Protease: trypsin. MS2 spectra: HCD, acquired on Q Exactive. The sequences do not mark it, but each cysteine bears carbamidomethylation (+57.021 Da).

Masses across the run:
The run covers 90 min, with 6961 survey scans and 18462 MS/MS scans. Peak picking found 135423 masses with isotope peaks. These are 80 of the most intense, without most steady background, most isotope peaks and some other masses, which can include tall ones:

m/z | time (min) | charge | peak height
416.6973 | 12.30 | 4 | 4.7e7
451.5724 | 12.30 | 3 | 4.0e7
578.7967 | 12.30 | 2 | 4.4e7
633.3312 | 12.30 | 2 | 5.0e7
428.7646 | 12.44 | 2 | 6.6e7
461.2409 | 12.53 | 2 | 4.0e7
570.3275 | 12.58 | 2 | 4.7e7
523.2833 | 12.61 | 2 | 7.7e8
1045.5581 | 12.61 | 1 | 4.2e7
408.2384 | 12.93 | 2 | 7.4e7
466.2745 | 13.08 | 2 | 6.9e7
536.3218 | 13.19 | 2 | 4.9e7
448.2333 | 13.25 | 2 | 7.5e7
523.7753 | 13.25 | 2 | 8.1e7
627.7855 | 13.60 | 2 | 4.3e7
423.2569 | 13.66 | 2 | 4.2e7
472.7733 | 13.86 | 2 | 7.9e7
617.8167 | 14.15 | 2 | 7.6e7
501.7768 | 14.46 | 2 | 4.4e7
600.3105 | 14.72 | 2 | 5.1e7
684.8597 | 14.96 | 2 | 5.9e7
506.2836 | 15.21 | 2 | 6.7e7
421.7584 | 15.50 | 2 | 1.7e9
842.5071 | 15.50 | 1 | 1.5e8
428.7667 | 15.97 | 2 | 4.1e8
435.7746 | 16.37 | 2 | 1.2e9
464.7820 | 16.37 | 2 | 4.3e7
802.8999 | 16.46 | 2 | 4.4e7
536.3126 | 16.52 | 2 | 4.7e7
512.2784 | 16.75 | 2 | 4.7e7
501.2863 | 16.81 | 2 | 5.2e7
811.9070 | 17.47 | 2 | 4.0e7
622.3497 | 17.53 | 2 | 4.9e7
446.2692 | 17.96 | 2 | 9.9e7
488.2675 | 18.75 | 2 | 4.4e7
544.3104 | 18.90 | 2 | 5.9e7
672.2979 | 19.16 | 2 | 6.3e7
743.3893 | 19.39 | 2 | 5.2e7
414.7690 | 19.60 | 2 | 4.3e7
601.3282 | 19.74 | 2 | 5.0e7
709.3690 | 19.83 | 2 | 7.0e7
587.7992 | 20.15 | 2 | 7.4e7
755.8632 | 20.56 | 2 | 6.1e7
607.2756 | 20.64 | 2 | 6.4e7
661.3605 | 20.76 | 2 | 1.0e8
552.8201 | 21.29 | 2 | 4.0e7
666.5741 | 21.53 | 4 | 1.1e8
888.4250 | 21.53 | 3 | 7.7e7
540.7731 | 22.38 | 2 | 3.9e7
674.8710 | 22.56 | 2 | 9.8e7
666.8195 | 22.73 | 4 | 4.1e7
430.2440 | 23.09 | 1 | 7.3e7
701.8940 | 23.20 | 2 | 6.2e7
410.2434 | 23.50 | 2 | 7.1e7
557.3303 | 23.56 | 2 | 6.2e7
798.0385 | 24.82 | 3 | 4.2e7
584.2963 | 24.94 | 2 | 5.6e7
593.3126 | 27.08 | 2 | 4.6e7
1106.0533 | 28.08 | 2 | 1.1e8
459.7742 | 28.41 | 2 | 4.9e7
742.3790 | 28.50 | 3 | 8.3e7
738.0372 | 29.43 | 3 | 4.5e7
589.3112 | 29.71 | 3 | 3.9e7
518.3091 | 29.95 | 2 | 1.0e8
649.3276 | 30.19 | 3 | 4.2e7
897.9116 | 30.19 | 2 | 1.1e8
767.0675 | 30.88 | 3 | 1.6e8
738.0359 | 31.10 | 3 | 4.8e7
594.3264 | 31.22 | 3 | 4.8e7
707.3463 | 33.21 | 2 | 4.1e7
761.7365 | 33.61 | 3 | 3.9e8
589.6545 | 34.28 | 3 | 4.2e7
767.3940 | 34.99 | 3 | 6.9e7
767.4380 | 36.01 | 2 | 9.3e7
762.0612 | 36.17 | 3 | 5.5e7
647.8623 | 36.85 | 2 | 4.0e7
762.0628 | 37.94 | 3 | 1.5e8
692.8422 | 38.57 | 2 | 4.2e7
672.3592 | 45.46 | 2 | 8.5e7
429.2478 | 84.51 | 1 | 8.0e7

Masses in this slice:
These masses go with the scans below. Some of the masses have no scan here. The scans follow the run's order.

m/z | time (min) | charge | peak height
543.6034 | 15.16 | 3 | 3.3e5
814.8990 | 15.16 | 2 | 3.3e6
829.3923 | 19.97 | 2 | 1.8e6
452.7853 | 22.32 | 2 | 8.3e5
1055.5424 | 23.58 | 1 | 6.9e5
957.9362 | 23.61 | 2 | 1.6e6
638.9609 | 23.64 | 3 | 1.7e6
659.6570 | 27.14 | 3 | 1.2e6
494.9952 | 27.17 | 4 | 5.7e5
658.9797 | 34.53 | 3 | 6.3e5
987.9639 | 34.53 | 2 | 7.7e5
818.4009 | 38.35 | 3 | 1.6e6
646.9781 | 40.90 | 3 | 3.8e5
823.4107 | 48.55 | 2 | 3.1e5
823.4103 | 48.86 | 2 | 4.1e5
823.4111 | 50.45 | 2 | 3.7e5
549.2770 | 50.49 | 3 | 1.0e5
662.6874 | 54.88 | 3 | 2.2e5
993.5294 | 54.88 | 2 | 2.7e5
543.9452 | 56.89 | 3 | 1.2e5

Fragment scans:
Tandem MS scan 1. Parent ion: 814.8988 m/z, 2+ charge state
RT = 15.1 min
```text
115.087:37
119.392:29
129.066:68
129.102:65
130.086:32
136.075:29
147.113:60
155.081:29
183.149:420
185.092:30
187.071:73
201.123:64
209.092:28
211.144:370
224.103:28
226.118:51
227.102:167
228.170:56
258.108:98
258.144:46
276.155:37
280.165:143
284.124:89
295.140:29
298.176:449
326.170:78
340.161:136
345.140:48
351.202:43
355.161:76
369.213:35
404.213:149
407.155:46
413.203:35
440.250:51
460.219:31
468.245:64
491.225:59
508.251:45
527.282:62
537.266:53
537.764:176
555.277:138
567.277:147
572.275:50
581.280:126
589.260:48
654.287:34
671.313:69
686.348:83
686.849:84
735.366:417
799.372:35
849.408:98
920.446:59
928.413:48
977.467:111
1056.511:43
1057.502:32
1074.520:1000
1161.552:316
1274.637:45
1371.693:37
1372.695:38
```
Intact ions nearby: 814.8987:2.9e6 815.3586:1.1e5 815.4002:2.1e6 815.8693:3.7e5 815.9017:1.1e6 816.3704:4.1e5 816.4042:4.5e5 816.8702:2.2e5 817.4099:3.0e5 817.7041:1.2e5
Identified fragments:
- 129.066: b2
- 129.102: y1-H2O
- 130.086: y1-NH3
- 136.075: Y immonium
- 147.113: y1
- 155.081: PG internal
- 183.149: PL-CO internal
- 185.092: SP internal
- 187.071: GE internal
- 201.123: LS internal
- 209.092: EP-H2O internal
- 211.144: PL internal
- 226.118: PGA internal
- 227.102: EP internal
- 258.108: b3
- 258.144: y2-H2O
- 276.155: y2
- 280.165: PLS-H2O internal
- 284.124: GEP internal
- 298.176: PLS internal
- 340.161: PGAN internal
- 355.161: b4
- 404.213: y4
- 440.250: a5
- 460.219: PAYGA internal
- 468.245: b5
- 508.251: PGANPA internal
- 527.282: a6
- 537.266: b6-H2O
- 537.764: y11^2
- 555.277: b6
- 567.277: y5
- 572.275: y12-H2O^2
- 581.280: y12^2
- 589.260: PAYGAE internal
- 686.348: y14^2
- 686.849: y14^2 isotope
- 735.366: y7
- 849.408: y8
- 920.446: y9
- 977.467: y10
- 1056.511: y11-H2O
- 1057.502: y11-NH3
- 1074.520: y11
- 1161.552: y12
- 1274.637: y13
- 1371.693: y14
- 1372.695: y14 isotope
Proposed sequence: AGEPLSPGANPAYGAEK (99%)

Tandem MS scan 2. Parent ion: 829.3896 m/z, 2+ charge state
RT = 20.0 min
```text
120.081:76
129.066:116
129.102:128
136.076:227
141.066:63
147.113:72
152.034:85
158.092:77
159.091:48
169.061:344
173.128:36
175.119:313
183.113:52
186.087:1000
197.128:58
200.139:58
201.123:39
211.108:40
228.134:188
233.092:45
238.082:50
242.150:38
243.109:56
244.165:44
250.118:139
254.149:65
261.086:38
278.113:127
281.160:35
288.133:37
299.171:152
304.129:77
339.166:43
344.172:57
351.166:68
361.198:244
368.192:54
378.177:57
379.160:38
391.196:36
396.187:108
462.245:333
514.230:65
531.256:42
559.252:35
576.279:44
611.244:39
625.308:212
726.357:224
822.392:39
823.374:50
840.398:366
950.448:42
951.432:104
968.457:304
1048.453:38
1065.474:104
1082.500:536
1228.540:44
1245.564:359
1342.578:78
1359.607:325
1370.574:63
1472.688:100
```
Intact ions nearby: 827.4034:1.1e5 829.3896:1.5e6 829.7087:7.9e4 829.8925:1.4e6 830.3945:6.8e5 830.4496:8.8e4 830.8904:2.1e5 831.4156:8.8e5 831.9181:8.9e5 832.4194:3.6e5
Identified fragments:
- 136.076: Y immonium
- 158.092: a2
- 159.091: W immonium
- 169.061: b2-NH3
- 175.119: y1
- 186.087: b2
- 200.139: LN-CO internal
- 228.134: LN internal
- 242.150: QL internal
- 243.109: NQ internal
- 250.118: NY-CO internal
- 278.113: NY internal
- 281.160: b3-H2O
- 288.133: TW internal
- 299.171: b3
- 344.172: y2-NH3
- 361.198: y2
- 379.160: NTY internal
- 391.196: LNY internal
- 396.187: b4-NH3
- 462.245: y3
- 559.252: b5-NH3
- 576.279: b5
- 625.308: y4
- 726.357: y5
- 822.392: y6-H2O
- 823.374: y6-NH3
- 840.398: y6
- 950.448: y7-H2O
- 951.432: y7-NH3
- 968.457: y7
- 1065.474: y8-NH3
- 1082.500: y8
- 1228.540: y9-NH3
- 1245.564: y9
- 1342.578: y10-NH3
- 1359.607: y10
- 1472.688: y11
Proposed sequence: GQLNYNQNTYTWR (99%)

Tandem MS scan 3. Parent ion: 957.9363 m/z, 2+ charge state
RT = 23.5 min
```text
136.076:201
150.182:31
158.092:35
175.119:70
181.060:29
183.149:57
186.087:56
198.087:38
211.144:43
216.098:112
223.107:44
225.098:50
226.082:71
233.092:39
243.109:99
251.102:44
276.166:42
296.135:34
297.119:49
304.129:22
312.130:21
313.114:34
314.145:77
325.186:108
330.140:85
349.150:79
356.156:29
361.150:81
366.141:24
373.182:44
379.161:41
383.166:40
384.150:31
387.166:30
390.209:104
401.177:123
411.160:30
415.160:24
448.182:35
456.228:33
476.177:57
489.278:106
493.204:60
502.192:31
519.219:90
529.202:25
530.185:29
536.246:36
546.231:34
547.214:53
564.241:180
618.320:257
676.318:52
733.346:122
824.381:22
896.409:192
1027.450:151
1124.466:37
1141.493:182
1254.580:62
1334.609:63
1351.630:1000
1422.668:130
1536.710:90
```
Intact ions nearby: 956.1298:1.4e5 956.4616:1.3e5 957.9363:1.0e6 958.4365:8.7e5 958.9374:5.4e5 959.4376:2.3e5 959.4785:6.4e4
Identified fragments:
- 136.076: Y immonium
- 158.092: y1-NH3
- 175.119: y1
- 183.149: PL-CO internal
- 186.087: NA internal
- 198.087: SQ-H2O internal
- 211.144: PL internal
- 216.098: SQ internal
- 223.107: a2
- 233.092: b2-H2O
- 243.109: QN internal
- 251.102: b2
- 276.166: y2
- 312.130: SQN-H2O internal
- 314.145: QNA internal
- 325.186: PLN internal
- 330.140: SQN internal
- 361.150: b3-H2O
- 373.182: y3-NH3
- 379.161: b3
- 390.209: y3
- 401.177: SQNA internal
- 456.228: PLNM internal
- 476.177: b4-NH3
- 489.278: y4
- 493.204: b4
- 536.246: a5
- 546.231: b5-H2O
- 547.214: b5-NH3
- 564.241: b5
- 618.320: y5
- 676.318: y11^2
- 733.346: y6
- 824.381: y14-NH3^2
- 896.409: y7
- 1027.450: y8
- 1124.466: y9-NH3
- 1141.493: y9
- 1254.580: y10
- 1334.609: y11-NH3
- 1351.630: y11
- 1422.668: y12
- 1536.710: y13
Proposed sequence: YSQNAPLNMYDEVNTR (99%)

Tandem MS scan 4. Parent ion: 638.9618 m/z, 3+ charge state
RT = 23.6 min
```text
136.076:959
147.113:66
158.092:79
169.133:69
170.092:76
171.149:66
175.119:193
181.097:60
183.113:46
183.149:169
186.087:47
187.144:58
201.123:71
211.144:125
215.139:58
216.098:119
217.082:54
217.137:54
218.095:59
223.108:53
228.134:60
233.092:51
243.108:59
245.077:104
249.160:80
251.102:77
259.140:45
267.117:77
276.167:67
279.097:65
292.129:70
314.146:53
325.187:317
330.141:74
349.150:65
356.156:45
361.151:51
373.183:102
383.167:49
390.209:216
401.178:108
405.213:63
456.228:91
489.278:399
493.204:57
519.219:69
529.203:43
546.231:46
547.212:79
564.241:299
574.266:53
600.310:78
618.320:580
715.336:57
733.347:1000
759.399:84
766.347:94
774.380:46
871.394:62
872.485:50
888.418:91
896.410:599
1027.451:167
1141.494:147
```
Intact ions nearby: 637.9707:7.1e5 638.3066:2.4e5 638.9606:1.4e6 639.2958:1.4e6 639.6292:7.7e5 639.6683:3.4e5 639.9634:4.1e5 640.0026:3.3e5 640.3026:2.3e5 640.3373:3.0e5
The same neutral mass as scan 3, in a different charge state and at about the same time. Recurring here: that scan's y2, y3, y4, y5, y6, y7, y8 and y9.
Identified fragments:
- 136.076: Y immonium
- 158.092: y1-NH3
- 175.119: y1
- 183.149: PL-CO internal
- 186.087: NA internal
- 211.144: PL internal
- 216.098: SQ internal
- 217.082: DE-CO internal
- 223.108: a2
- 228.134: LN internal
- 233.092: b2-H2O
- 243.108: QN internal
- 245.077: DE internal
- 251.102: b2
- 259.140: y2-NH3
- 276.167: y2
- 279.097: YD internal
- 314.146: QNA internal
- 325.187: PLN internal
- 330.141: SQN internal
- 361.151: b3-H2O
- 373.183: y3-NH3
- 390.209: y3
- 401.178: SQNA internal
- 456.228: PLNM internal
- 489.278: y4
- 493.204: b4
- 546.231: b5-H2O
- 547.212: b5-NH3
- 564.241: b5
- 600.310: y5-H2O
- 618.320: y5
- 715.336: y6-H2O
- 733.347: y6
- 774.380: b7
- 871.394: b8-NH3
- 888.418: b8
- 896.410: y7
- 1027.451: y8
- 1141.494: y9
Proposed sequence: YSQNAPLNMYDEVNTR (99%)

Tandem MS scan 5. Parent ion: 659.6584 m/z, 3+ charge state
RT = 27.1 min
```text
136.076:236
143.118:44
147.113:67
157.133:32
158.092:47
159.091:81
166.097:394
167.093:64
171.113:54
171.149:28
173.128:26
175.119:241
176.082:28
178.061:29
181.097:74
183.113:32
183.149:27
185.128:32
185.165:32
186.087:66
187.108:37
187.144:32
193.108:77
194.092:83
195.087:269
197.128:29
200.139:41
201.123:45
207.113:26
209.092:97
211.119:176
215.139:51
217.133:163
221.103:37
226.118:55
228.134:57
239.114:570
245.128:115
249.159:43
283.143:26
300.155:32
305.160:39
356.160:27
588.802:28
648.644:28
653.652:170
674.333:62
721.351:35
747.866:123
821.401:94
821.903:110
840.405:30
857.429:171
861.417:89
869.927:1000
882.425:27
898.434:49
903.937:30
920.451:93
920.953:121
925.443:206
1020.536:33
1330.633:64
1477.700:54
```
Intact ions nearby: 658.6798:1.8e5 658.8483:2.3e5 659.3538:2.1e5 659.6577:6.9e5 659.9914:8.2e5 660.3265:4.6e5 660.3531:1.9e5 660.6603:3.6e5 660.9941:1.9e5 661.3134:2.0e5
Identified fragments:
- 136.076: Y immonium
- 158.092: y1-NH3
- 175.119: y1
- 211.119: a2
- 217.133: PF-CO internal
- 221.103: b2-H2O
- 226.118: PQ internal
- 239.114: b2
- 245.128: PF internal
- 305.160: y2-NH3
- 588.802: y8^2
- 653.652: precursor-H2O^3
- 674.333: y10^2
- 747.866: y11^2
- 821.401: y12^2
- 821.903: y12^2 isotope
- 840.405: y6-NH3
- 857.429: y6
- 861.417: y13-NH3^2
- 869.927: y13^2
- 920.451: y14^2
- 920.953: y14^2 isotope
- 1330.633: y10-NH3
- 1477.700: y11-NH3
Proposed sequence: HTPFFGNYRPQFYFR (99%)

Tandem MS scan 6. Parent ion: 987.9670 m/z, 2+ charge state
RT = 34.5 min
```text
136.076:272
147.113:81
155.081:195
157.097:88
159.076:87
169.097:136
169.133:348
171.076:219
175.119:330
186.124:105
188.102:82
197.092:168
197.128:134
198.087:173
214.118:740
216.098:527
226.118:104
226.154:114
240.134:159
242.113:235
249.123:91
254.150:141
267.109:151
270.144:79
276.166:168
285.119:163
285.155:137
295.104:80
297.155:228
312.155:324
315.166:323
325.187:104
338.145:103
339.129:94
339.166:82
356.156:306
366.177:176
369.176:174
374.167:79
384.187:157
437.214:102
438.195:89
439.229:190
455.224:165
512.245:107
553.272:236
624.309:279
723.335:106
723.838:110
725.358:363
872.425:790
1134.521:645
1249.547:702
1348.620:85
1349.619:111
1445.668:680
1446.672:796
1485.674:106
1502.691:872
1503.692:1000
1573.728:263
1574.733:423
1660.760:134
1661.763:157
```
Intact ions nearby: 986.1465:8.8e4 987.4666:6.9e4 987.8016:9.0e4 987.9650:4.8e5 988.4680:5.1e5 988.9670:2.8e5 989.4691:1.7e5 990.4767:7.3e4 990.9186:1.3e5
Identified fragments:
- 136.076: Y immonium
- 155.081: GP internal
- 159.076: SA internal
- 169.133: PV-CO internal
- 175.119: y1
- 186.124: a2
- 188.102: NT-CO internal
- 197.092: b2-NH3
- 197.128: PV internal
- 198.087: NT-H2O internal
- 214.118: b2
- 216.098: NT internal
- 226.118: AGP internal
- 249.123: FT internal
- 254.150: GPV internal
- 276.166: y2
- 297.155: b3-H2O
- 312.155: PVD internal
- 315.166: b3
- 325.187: AGPV internal
- 369.176: GPVD internal
- 374.167: NTSA internal
- 384.187: b4-H2O
- 439.229: y3
- 455.224: b5-H2O
- 512.245: b6-H2O
- 553.272: y4
- 624.309: y5
- 723.335: y12^2
- 723.838: y12^2 isotope
- 725.358: y6
- 872.425: y7
- 1134.521: y9
- 1249.547: y10
- 1348.620: y11
- 1349.619: y11 isotope
- 1445.668: y12
- 1446.672: y12 isotope
- 1485.674: y13-NH3
- 1502.691: y13
- 1503.692: y13 isotope
- 1573.728: y14
- 1574.733: y14 isotope
- 1660.760: y15
- 1661.763: y15 isotope
Proposed sequence: VNTSAGPVDFDFTANYTR (99%)

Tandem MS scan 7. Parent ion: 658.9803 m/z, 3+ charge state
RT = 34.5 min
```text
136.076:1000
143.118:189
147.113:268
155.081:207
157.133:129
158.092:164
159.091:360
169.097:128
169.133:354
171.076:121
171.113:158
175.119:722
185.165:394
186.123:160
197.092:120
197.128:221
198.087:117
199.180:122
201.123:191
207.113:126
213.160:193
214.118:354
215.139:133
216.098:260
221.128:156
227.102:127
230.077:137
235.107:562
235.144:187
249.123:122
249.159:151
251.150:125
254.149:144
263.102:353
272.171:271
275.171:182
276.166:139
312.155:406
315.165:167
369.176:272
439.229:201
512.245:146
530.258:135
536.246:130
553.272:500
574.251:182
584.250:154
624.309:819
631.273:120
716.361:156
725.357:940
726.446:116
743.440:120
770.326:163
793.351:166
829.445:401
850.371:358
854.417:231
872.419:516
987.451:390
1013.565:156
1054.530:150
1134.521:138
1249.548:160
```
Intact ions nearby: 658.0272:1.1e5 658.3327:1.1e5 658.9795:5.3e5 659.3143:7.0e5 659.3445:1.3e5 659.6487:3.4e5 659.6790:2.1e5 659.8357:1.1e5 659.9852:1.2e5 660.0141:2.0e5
The same neutral mass as scan 6, at another charge and at about the same time. Recurring here: that scan's y2, y3, y4, y5, y6, y7, y9 and y10.
Identified fragments:
- 136.076: Y immonium
- 155.081: GP internal
- 158.092: y1-NH3
- 169.133: PV-CO internal
- 175.119: y1
- 186.123: a2
- 197.092: b2-NH3
- 197.128: PV internal
- 198.087: NT-H2O internal
- 214.118: b2
- 216.098: NT internal
- 221.128: FT-CO internal
- 235.107: DF-CO internal
- 249.123: FT internal
- 254.149: GPV internal
- 263.102: DF internal
- 276.166: y2
- 312.155: PVD internal
- 315.165: b3
- 369.176: GPVD internal
- 439.229: y3
- 512.245: b6-H2O
- 530.258: b6
- 536.246: y4-NH3
- 553.272: y4
- 574.251: PVDFD internal
- 624.309: y5
- 725.357: y6
- 854.417: y7-H2O
- 872.419: y7
- 987.451: y8
- 1134.521: y9
- 1249.548: y10
Proposed sequence: VNTSAGPVDFDFTANYTR (99%)

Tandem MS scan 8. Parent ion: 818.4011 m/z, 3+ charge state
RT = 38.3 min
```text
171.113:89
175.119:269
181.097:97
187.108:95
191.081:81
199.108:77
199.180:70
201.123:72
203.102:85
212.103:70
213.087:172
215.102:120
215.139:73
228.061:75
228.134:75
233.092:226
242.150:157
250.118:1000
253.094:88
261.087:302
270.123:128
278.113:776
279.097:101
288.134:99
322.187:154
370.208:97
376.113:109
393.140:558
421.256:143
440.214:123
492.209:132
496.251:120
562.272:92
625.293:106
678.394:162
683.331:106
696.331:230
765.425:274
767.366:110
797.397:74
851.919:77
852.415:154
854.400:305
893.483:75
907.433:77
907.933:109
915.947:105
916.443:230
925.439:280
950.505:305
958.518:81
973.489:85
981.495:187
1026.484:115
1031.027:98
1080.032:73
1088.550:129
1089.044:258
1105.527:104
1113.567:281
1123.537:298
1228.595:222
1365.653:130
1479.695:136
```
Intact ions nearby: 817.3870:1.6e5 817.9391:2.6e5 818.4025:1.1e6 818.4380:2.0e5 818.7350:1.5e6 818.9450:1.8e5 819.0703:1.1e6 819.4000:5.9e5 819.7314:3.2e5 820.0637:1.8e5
Identified fragments:
- 175.119: y1
- 187.108: DV-CO internal
- 201.123: SI internal
- 215.102: DV internal
- 228.134: LN internal
- 242.150: LQ internal
- 250.118: a2
- 253.094: HD internal
- 261.087: b2-NH3
- 278.113: b2
- 279.097: YD internal
- 322.187: y2
- 370.208: LQQ internal
- 376.113: b3-NH3
- 393.140: b3
- 421.256: y3
- 492.209: b4
- 678.394: y6
- 683.331: y12^2
- 765.425: y7
- 851.919: y15-H2O^2
- 852.415: y15-NH3^2
- 893.483: y8
- 915.947: y16-H2O^2
- 916.443: y16-NH3^2
- 950.505: y9
- 981.495: y17^2
- 1031.027: y18^2
- 1080.032: y19-NH3^2
- 1113.567: y10
- 1228.595: y11
- 1365.653: y12
- 1479.695: y13
Proposed sequence: NYDVLQQLNHDYGQSGSIVFR (99%)

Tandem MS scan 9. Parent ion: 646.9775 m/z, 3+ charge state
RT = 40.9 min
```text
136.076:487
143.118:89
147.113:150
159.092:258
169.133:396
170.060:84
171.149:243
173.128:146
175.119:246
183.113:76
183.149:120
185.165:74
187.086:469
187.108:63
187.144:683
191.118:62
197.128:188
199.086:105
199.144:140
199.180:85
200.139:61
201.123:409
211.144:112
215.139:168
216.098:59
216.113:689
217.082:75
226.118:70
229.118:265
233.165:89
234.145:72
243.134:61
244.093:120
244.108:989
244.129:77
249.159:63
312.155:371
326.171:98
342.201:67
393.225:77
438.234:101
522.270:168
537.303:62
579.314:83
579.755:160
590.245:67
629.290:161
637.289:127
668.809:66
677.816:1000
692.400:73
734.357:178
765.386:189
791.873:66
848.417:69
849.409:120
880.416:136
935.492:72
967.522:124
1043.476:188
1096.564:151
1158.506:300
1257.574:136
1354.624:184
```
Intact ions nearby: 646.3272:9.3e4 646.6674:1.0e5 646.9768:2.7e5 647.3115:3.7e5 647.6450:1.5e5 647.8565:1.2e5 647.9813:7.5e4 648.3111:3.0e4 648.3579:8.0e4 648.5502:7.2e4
Identified fragments:
- 136.076: Y immonium
- 159.092: W immonium
- 169.133: PV-CO internal
- 175.119: y1
- 183.149: LP-CO internal
- 197.128: PV internal
- 201.123: LD-CO internal
- 211.144: LP internal
- 216.113: a2
- 229.118: LD internal
- 244.108: b2
- 244.129: DK internal
- 312.155: PVD internal
- 326.171: DLP internal
- 342.201: LDL internal
- 393.225: y3
- 522.270: y4
- 579.755: y9^2
- 590.245: PVDYD internal
- 629.290: y10^2
- 637.289: y5
- 668.809: y11-H2O^2
- 677.816: y11^2
- 734.357: y12^2
- 765.386: y6
- 791.873: y13^2
- 848.417: y14^2
- 880.416: y7
- 1043.476: y8
- 1158.506: y9
- 1257.574: y10
- 1354.624: y11
Proposed sequence: GWLDLPVDYDKDEFAR (99%)

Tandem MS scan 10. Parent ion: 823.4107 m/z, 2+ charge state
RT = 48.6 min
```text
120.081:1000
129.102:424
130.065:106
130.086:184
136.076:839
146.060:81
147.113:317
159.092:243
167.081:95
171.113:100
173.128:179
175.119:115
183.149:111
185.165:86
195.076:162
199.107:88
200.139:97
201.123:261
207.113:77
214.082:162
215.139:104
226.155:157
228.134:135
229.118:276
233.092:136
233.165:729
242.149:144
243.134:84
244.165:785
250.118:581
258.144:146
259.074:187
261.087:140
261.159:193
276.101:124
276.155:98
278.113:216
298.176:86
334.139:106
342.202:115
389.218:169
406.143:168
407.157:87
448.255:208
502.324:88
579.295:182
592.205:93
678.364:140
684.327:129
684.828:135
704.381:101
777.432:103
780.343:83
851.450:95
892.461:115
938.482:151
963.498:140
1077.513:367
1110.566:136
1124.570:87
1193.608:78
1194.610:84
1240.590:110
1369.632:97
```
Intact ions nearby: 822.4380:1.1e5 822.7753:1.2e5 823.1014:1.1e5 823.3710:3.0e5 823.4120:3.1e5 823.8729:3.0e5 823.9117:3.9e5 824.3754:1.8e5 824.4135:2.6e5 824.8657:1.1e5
Identified fragments:
- 120.081: F immonium
- 129.102: y1-H2O
- 130.086: y1-NH3
- 147.113: y1
- 226.155: y2-H2O
- 233.165: a2
- 244.165: y2
- 261.159: b2
- 334.139: FAD internal
- 389.218: b3
- 448.255: y4
- 579.295: y5
- 678.364: y6
- 684.327: y12-H2O^2
- 684.828: y12-H2O^2 isotope
- 777.432: y7
- 892.461: y8
- 963.498: y9
- 1110.566: y10
- 1193.608: y11-CH4SO
- 1194.610: y11-CH4SO isotope
Proposed sequence: FIQM(+15.99)FADVVMGFPK (99%)

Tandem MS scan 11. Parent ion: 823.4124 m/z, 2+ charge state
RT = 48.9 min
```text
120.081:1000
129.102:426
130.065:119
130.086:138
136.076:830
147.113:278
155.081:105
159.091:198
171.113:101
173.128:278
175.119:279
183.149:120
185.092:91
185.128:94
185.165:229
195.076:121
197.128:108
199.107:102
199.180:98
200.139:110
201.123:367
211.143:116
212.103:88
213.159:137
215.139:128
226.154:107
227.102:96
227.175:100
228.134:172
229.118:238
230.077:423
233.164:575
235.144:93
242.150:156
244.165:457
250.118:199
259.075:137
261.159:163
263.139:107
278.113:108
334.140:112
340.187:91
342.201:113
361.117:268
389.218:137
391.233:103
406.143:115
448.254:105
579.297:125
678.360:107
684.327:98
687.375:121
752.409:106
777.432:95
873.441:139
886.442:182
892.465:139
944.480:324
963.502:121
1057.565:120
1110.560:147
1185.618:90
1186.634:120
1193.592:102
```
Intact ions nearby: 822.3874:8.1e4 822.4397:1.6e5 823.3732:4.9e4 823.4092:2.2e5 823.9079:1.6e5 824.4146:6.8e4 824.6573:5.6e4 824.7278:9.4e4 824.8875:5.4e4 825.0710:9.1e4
Same precursor as scan 10 and at about the same time. The peaks in common include scan 10's y2, y4, y5, y6, y7, y8, y9 and y10.
Identified fragments:
- 120.081: F immonium
- 129.102: y1-H2O
- 130.086: y1-NH3
- 147.113: y1
- 226.154: y2-H2O
- 233.164: a2
- 244.165: y2
- 261.159: b2
- 334.140: FAD internal
- 389.218: b3
- 391.233: y3
- 448.254: y4
- 579.297: y5
- 678.360: y6
- 684.327: y12-H2O^2
- 777.432: y7
- 892.465: y8
- 963.502: y9
- 1110.560: y10
- 1193.592: y11-CH4SO
Proposed sequence: FIQM(+15.99)FADVVMGFPK (99%)

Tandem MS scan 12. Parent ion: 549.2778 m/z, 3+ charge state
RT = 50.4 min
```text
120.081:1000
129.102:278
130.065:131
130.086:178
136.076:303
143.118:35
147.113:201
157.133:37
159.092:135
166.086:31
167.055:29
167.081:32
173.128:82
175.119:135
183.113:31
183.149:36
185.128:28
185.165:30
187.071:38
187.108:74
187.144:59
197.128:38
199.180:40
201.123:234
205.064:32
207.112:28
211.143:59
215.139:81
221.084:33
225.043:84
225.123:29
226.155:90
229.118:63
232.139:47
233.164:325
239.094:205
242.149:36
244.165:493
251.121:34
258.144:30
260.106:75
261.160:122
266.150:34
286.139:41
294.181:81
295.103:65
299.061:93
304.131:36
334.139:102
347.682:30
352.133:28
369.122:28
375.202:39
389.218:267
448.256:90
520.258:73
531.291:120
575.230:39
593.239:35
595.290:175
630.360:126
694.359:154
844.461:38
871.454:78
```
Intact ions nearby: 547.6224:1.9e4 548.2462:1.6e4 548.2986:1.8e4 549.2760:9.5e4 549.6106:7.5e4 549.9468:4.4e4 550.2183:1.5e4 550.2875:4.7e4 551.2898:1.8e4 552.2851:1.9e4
The same neutral mass as scan 11, at another charge. A modification may sit on another residue here, which would move the fragments between the two sites. The peaks in common include that scan's b2, b3, y1, y2 and y4.
Identified fragments:
- 120.081: F immonium
- 129.102: y1-H2O
- 130.086: y1-NH3
- 147.113: y1
- 187.071: AD internal
- 205.064: M(+15.99)G internal
- 226.155: y2-H2O
- 233.164: a2
- 242.149: IQ internal
- 244.165: y2
- 260.106: QM internal
- 261.160: b2
- 286.139: ADV internal
- 304.131: VM(+15.99)G internal
- 334.139: FAD internal
- 347.682: y6^2
- 352.133: M(+15.99)GF internal
- 389.218: b3
- 448.256: y4
- 520.258: b4
- 531.291: y5-CH4SO
- 595.290: y5
- 630.360: y6-CH4SO
- 694.359: y6
Proposed sequence: FIQMFADVVM(+15.99)GFPK (99%)

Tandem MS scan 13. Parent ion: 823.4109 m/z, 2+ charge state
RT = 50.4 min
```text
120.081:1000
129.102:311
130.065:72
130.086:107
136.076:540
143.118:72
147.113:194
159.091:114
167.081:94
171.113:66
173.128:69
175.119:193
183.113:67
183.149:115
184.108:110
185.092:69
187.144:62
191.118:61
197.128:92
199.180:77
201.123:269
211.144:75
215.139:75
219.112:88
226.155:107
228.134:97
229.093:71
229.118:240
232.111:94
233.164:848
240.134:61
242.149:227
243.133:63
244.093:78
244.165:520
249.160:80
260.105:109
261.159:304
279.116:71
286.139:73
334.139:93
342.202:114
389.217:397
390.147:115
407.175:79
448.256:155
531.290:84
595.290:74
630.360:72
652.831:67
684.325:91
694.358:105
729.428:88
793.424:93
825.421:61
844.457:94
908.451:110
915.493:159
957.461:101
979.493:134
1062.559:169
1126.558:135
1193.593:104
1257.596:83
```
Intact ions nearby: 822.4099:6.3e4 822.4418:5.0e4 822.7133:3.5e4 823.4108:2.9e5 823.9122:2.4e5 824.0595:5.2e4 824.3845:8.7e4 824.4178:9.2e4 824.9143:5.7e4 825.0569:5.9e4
Same precursor as scan 10, but 2 min later. A modification may sit on another residue here, which would move the fragments between the two sites. The peaks in common include that scan's b2, b3, y1, y2 and y4.
Identified fragments:
- 120.081: F immonium
- 129.102: y1-H2O
- 130.086: y1-NH3
- 147.113: y1
- 191.118: FA-CO internal
- 219.112: FA internal
- 226.155: y2-H2O
- 232.111: QM-CO internal
- 233.164: a2
- 242.149: IQ internal
- 244.165: y2
- 260.105: QM internal
- 261.159: b2
- 279.116: MF internal
- 286.139: ADV internal
- 334.139: FAD internal
- 389.217: b3
- 407.175: QMF internal
- 448.256: y4
- 531.290: y5-CH4SO
- 595.290: y5
- 630.360: y6-CH4SO
- 684.325: y12-H2O^2
- 694.358: y6
- 729.428: y7-CH4SO
- 793.424: y7
- 844.457: y8-CH4SO
- 908.451: y8
- 915.493: y9-CH4SO
- 979.493: y9
- 1062.559: y10-CH4SO
- 1126.558: y10
- 1193.593: y11-CH4SO
- 1257.596: y11
Proposed sequence: FIQMFADVVM(+15.99)GFPK (99%)

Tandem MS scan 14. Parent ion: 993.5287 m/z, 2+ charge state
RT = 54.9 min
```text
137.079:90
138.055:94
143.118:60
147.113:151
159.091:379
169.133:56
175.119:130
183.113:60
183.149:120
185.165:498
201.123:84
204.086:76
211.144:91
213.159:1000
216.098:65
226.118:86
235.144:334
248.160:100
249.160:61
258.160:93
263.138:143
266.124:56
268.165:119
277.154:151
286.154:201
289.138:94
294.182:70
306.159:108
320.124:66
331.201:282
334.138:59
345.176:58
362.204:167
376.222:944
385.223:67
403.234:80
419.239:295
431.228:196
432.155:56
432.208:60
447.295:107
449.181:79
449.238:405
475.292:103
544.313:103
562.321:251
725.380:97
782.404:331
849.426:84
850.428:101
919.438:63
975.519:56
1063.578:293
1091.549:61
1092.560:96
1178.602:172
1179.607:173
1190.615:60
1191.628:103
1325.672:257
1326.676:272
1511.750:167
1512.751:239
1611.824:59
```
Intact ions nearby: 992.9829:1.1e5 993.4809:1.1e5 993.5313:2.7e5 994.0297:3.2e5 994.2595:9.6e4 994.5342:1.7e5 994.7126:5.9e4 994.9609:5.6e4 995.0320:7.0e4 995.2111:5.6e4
Identified fragments:
- 147.113: y1
- 159.091: W immonium
- 183.113: IS-H2O internal
- 183.149: PI-CO internal
- 185.165: a2
- 201.123: IS internal
- 211.144: PI internal
- 213.159: b2
- 216.098: NT internal
- 235.144: YV-CO internal
- 248.160: y2
- 249.160: LY-CO internal
- 258.160: VW-CO internal
- 263.138: YV internal
- 268.165: PIG internal
- 277.154: LY internal
- 286.154: VW internal
- 334.138: FDA internal
- 345.176: y3-NH3
- 362.204: y3
- 376.222: b3
- 431.228: y4-H2O
- 432.208: y4-NH3
- 447.295: a4
- 449.181: WFD internal
- 449.238: y4
- 475.292: b4
- 544.313: y5-H2O
- 562.321: y5
- 725.380: y6
- 782.404: y7
- 975.519: y9-NH3
- 1063.578: y10
- 1091.549: b9
- 1178.602: y11
- 1179.607: y11 isotope
- 1325.672: y12
- 1326.676: y12 isotope
- 1511.750: y13
- 1512.751: y13 isotope
Proposed sequence: VLYVWFDAPIGYISNTK (99%)
Likely co-fragmented peptide: GFDM(+15.99)NTLVIEPFADPFR/2 at m/z 992.98, with y1 175.119, b3 320.124, y3 419.239, y7 849.426, y10 1190.615

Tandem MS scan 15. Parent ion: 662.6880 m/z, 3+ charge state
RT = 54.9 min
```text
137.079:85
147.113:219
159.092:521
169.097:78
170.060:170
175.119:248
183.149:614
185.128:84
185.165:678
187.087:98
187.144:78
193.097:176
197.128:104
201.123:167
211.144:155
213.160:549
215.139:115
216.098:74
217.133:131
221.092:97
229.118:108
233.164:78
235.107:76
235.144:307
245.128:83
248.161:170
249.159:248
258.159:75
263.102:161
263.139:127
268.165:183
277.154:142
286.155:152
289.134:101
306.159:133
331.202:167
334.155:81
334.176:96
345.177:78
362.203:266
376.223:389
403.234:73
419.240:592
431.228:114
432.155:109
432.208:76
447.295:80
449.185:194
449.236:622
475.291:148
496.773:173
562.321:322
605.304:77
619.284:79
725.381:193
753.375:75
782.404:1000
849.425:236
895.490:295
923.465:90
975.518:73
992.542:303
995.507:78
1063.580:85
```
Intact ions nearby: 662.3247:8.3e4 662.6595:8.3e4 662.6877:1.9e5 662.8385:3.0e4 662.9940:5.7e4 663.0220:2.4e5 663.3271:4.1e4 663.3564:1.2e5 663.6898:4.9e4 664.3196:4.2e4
Same neutral mass as scan 14, at another charge and at about the same time. Shared peaks include scan 14's y1, y2, y3, y4, y5, y6, y7 and y10.
Identified fragments:
- 147.113: y1
- 159.092: W immonium
- 169.097: AP internal
- 183.149: PI-CO internal
- 185.165: a2
- 193.097: GY-CO internal
- 201.123: IS internal
- 211.144: PI internal
- 213.160: b2
- 216.098: NT internal
- 221.092: GY internal
- 235.107: FD-CO internal
- 235.144: YV-CO internal
- 248.161: y2
- 249.159: LY-CO internal
- 258.159: VW-CO internal
- 263.102: FD internal
- 263.139: YV internal
- 268.165: PIG internal
- 277.154: LY internal
- 286.155: VW internal
- 306.159: WF-CO internal
- 334.155: WF internal
- 334.176: IGY internal
- 345.177: y3-NH3
- 362.203: y3
- 376.223: b3
- 431.228: y4-H2O
- 432.208: y4-NH3
- 447.295: a4
- 449.185: WFD internal
- 449.236: y4
- 475.291: b4
- 496.773: y9^2
- 562.321: y5
- 725.381: y6
- 782.404: y7
- 895.490: y8
- 923.465: b7
- 975.518: y9-NH3
- 992.542: y9
- 1063.580: y10
Proposed sequence: VLYVWFDAPIGYISNTK (99%)

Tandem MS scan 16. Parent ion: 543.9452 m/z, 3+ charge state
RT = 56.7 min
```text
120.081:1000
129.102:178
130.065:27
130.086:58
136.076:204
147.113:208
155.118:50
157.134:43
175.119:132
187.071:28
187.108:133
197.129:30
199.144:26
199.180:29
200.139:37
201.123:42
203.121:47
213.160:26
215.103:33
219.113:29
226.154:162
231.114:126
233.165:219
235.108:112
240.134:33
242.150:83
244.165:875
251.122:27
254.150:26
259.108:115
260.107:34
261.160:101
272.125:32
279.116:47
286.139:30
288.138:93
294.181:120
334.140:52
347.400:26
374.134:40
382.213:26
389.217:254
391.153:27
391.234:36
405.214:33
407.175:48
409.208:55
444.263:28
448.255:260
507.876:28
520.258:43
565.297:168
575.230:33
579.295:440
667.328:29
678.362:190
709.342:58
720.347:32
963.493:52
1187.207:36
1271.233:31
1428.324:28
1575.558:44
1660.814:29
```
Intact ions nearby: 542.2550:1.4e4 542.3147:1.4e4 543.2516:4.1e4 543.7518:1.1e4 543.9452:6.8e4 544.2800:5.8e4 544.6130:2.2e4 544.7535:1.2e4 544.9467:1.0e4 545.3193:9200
Against scan 10, this peptide measures about 15.99 Da lighter. Recurring here: that scan's b2, b3, y1, y2, y4, y5, y6 and y9.
Identified fragments:
- 120.081: F immonium
- 129.102: y1-H2O
- 130.086: y1-NH3
- 147.113: y1
- 187.071: AD internal
- 187.108: DV-CO internal
- 199.144: VV internal
- 203.121: VM-CO internal
- 215.103: DV internal
- 219.113: FA internal
- 226.154: y2-H2O
- 231.114: VM internal
- 233.165: a2
- 242.150: IQ internal
- 244.165: y2
- 251.122: MF-CO internal
- 260.107: QM internal
- 261.160: b2
- 279.116: MF internal
- 286.139: ADV internal
- 288.138: VMG internal
- 334.140: FAD internal
- 389.217: b3
- 391.234: y3
- 407.175: QMF internal
- 448.255: y4
- 520.258: b4
- 579.295: y5
- 667.328: b5
- 678.362: y6
- 720.347: b6-H2O
- 963.493: y9
Proposed sequence: FIQMFADVVMGFPK (99%)

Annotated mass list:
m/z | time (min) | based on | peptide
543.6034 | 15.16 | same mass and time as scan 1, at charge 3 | AGEPLSPGANPAYGAEK
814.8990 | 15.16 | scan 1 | AGEPLSPGANPAYGAEK
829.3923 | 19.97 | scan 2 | GQLNYNQNTYTWR
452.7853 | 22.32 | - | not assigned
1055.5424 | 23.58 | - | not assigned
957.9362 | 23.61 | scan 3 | YSQNAPLNMYDEVNTR
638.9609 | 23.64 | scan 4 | YSQNAPLNMYDEVNTR
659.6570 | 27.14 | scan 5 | HTPFFGNYRPQFYFR
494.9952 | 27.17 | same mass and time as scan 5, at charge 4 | HTPFFGNYRPQFYFR
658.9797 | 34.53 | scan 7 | VNTSAGPVDFDFTANYTR
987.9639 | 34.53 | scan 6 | VNTSAGPVDFDFTANYTR
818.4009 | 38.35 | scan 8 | NYDVLQQLNHDYGQSGSIVFR
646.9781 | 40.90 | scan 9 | GWLDLPVDYDKDEFAR
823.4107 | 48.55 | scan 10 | FIQM(+15.99)FADVVMGFPK
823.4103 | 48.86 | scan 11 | FIQM(+15.99)FADVVMGFPK
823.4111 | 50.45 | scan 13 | FIQMFADVVM(+15.99)GFPK
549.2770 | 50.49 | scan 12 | FIQMFADVVM(+15.99)GFPK
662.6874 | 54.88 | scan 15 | VLYVWFDAPIGYISNTK
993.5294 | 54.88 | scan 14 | VLYVWFDAPIGYISNTK
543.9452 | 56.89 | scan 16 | FIQMFADVVMGFPK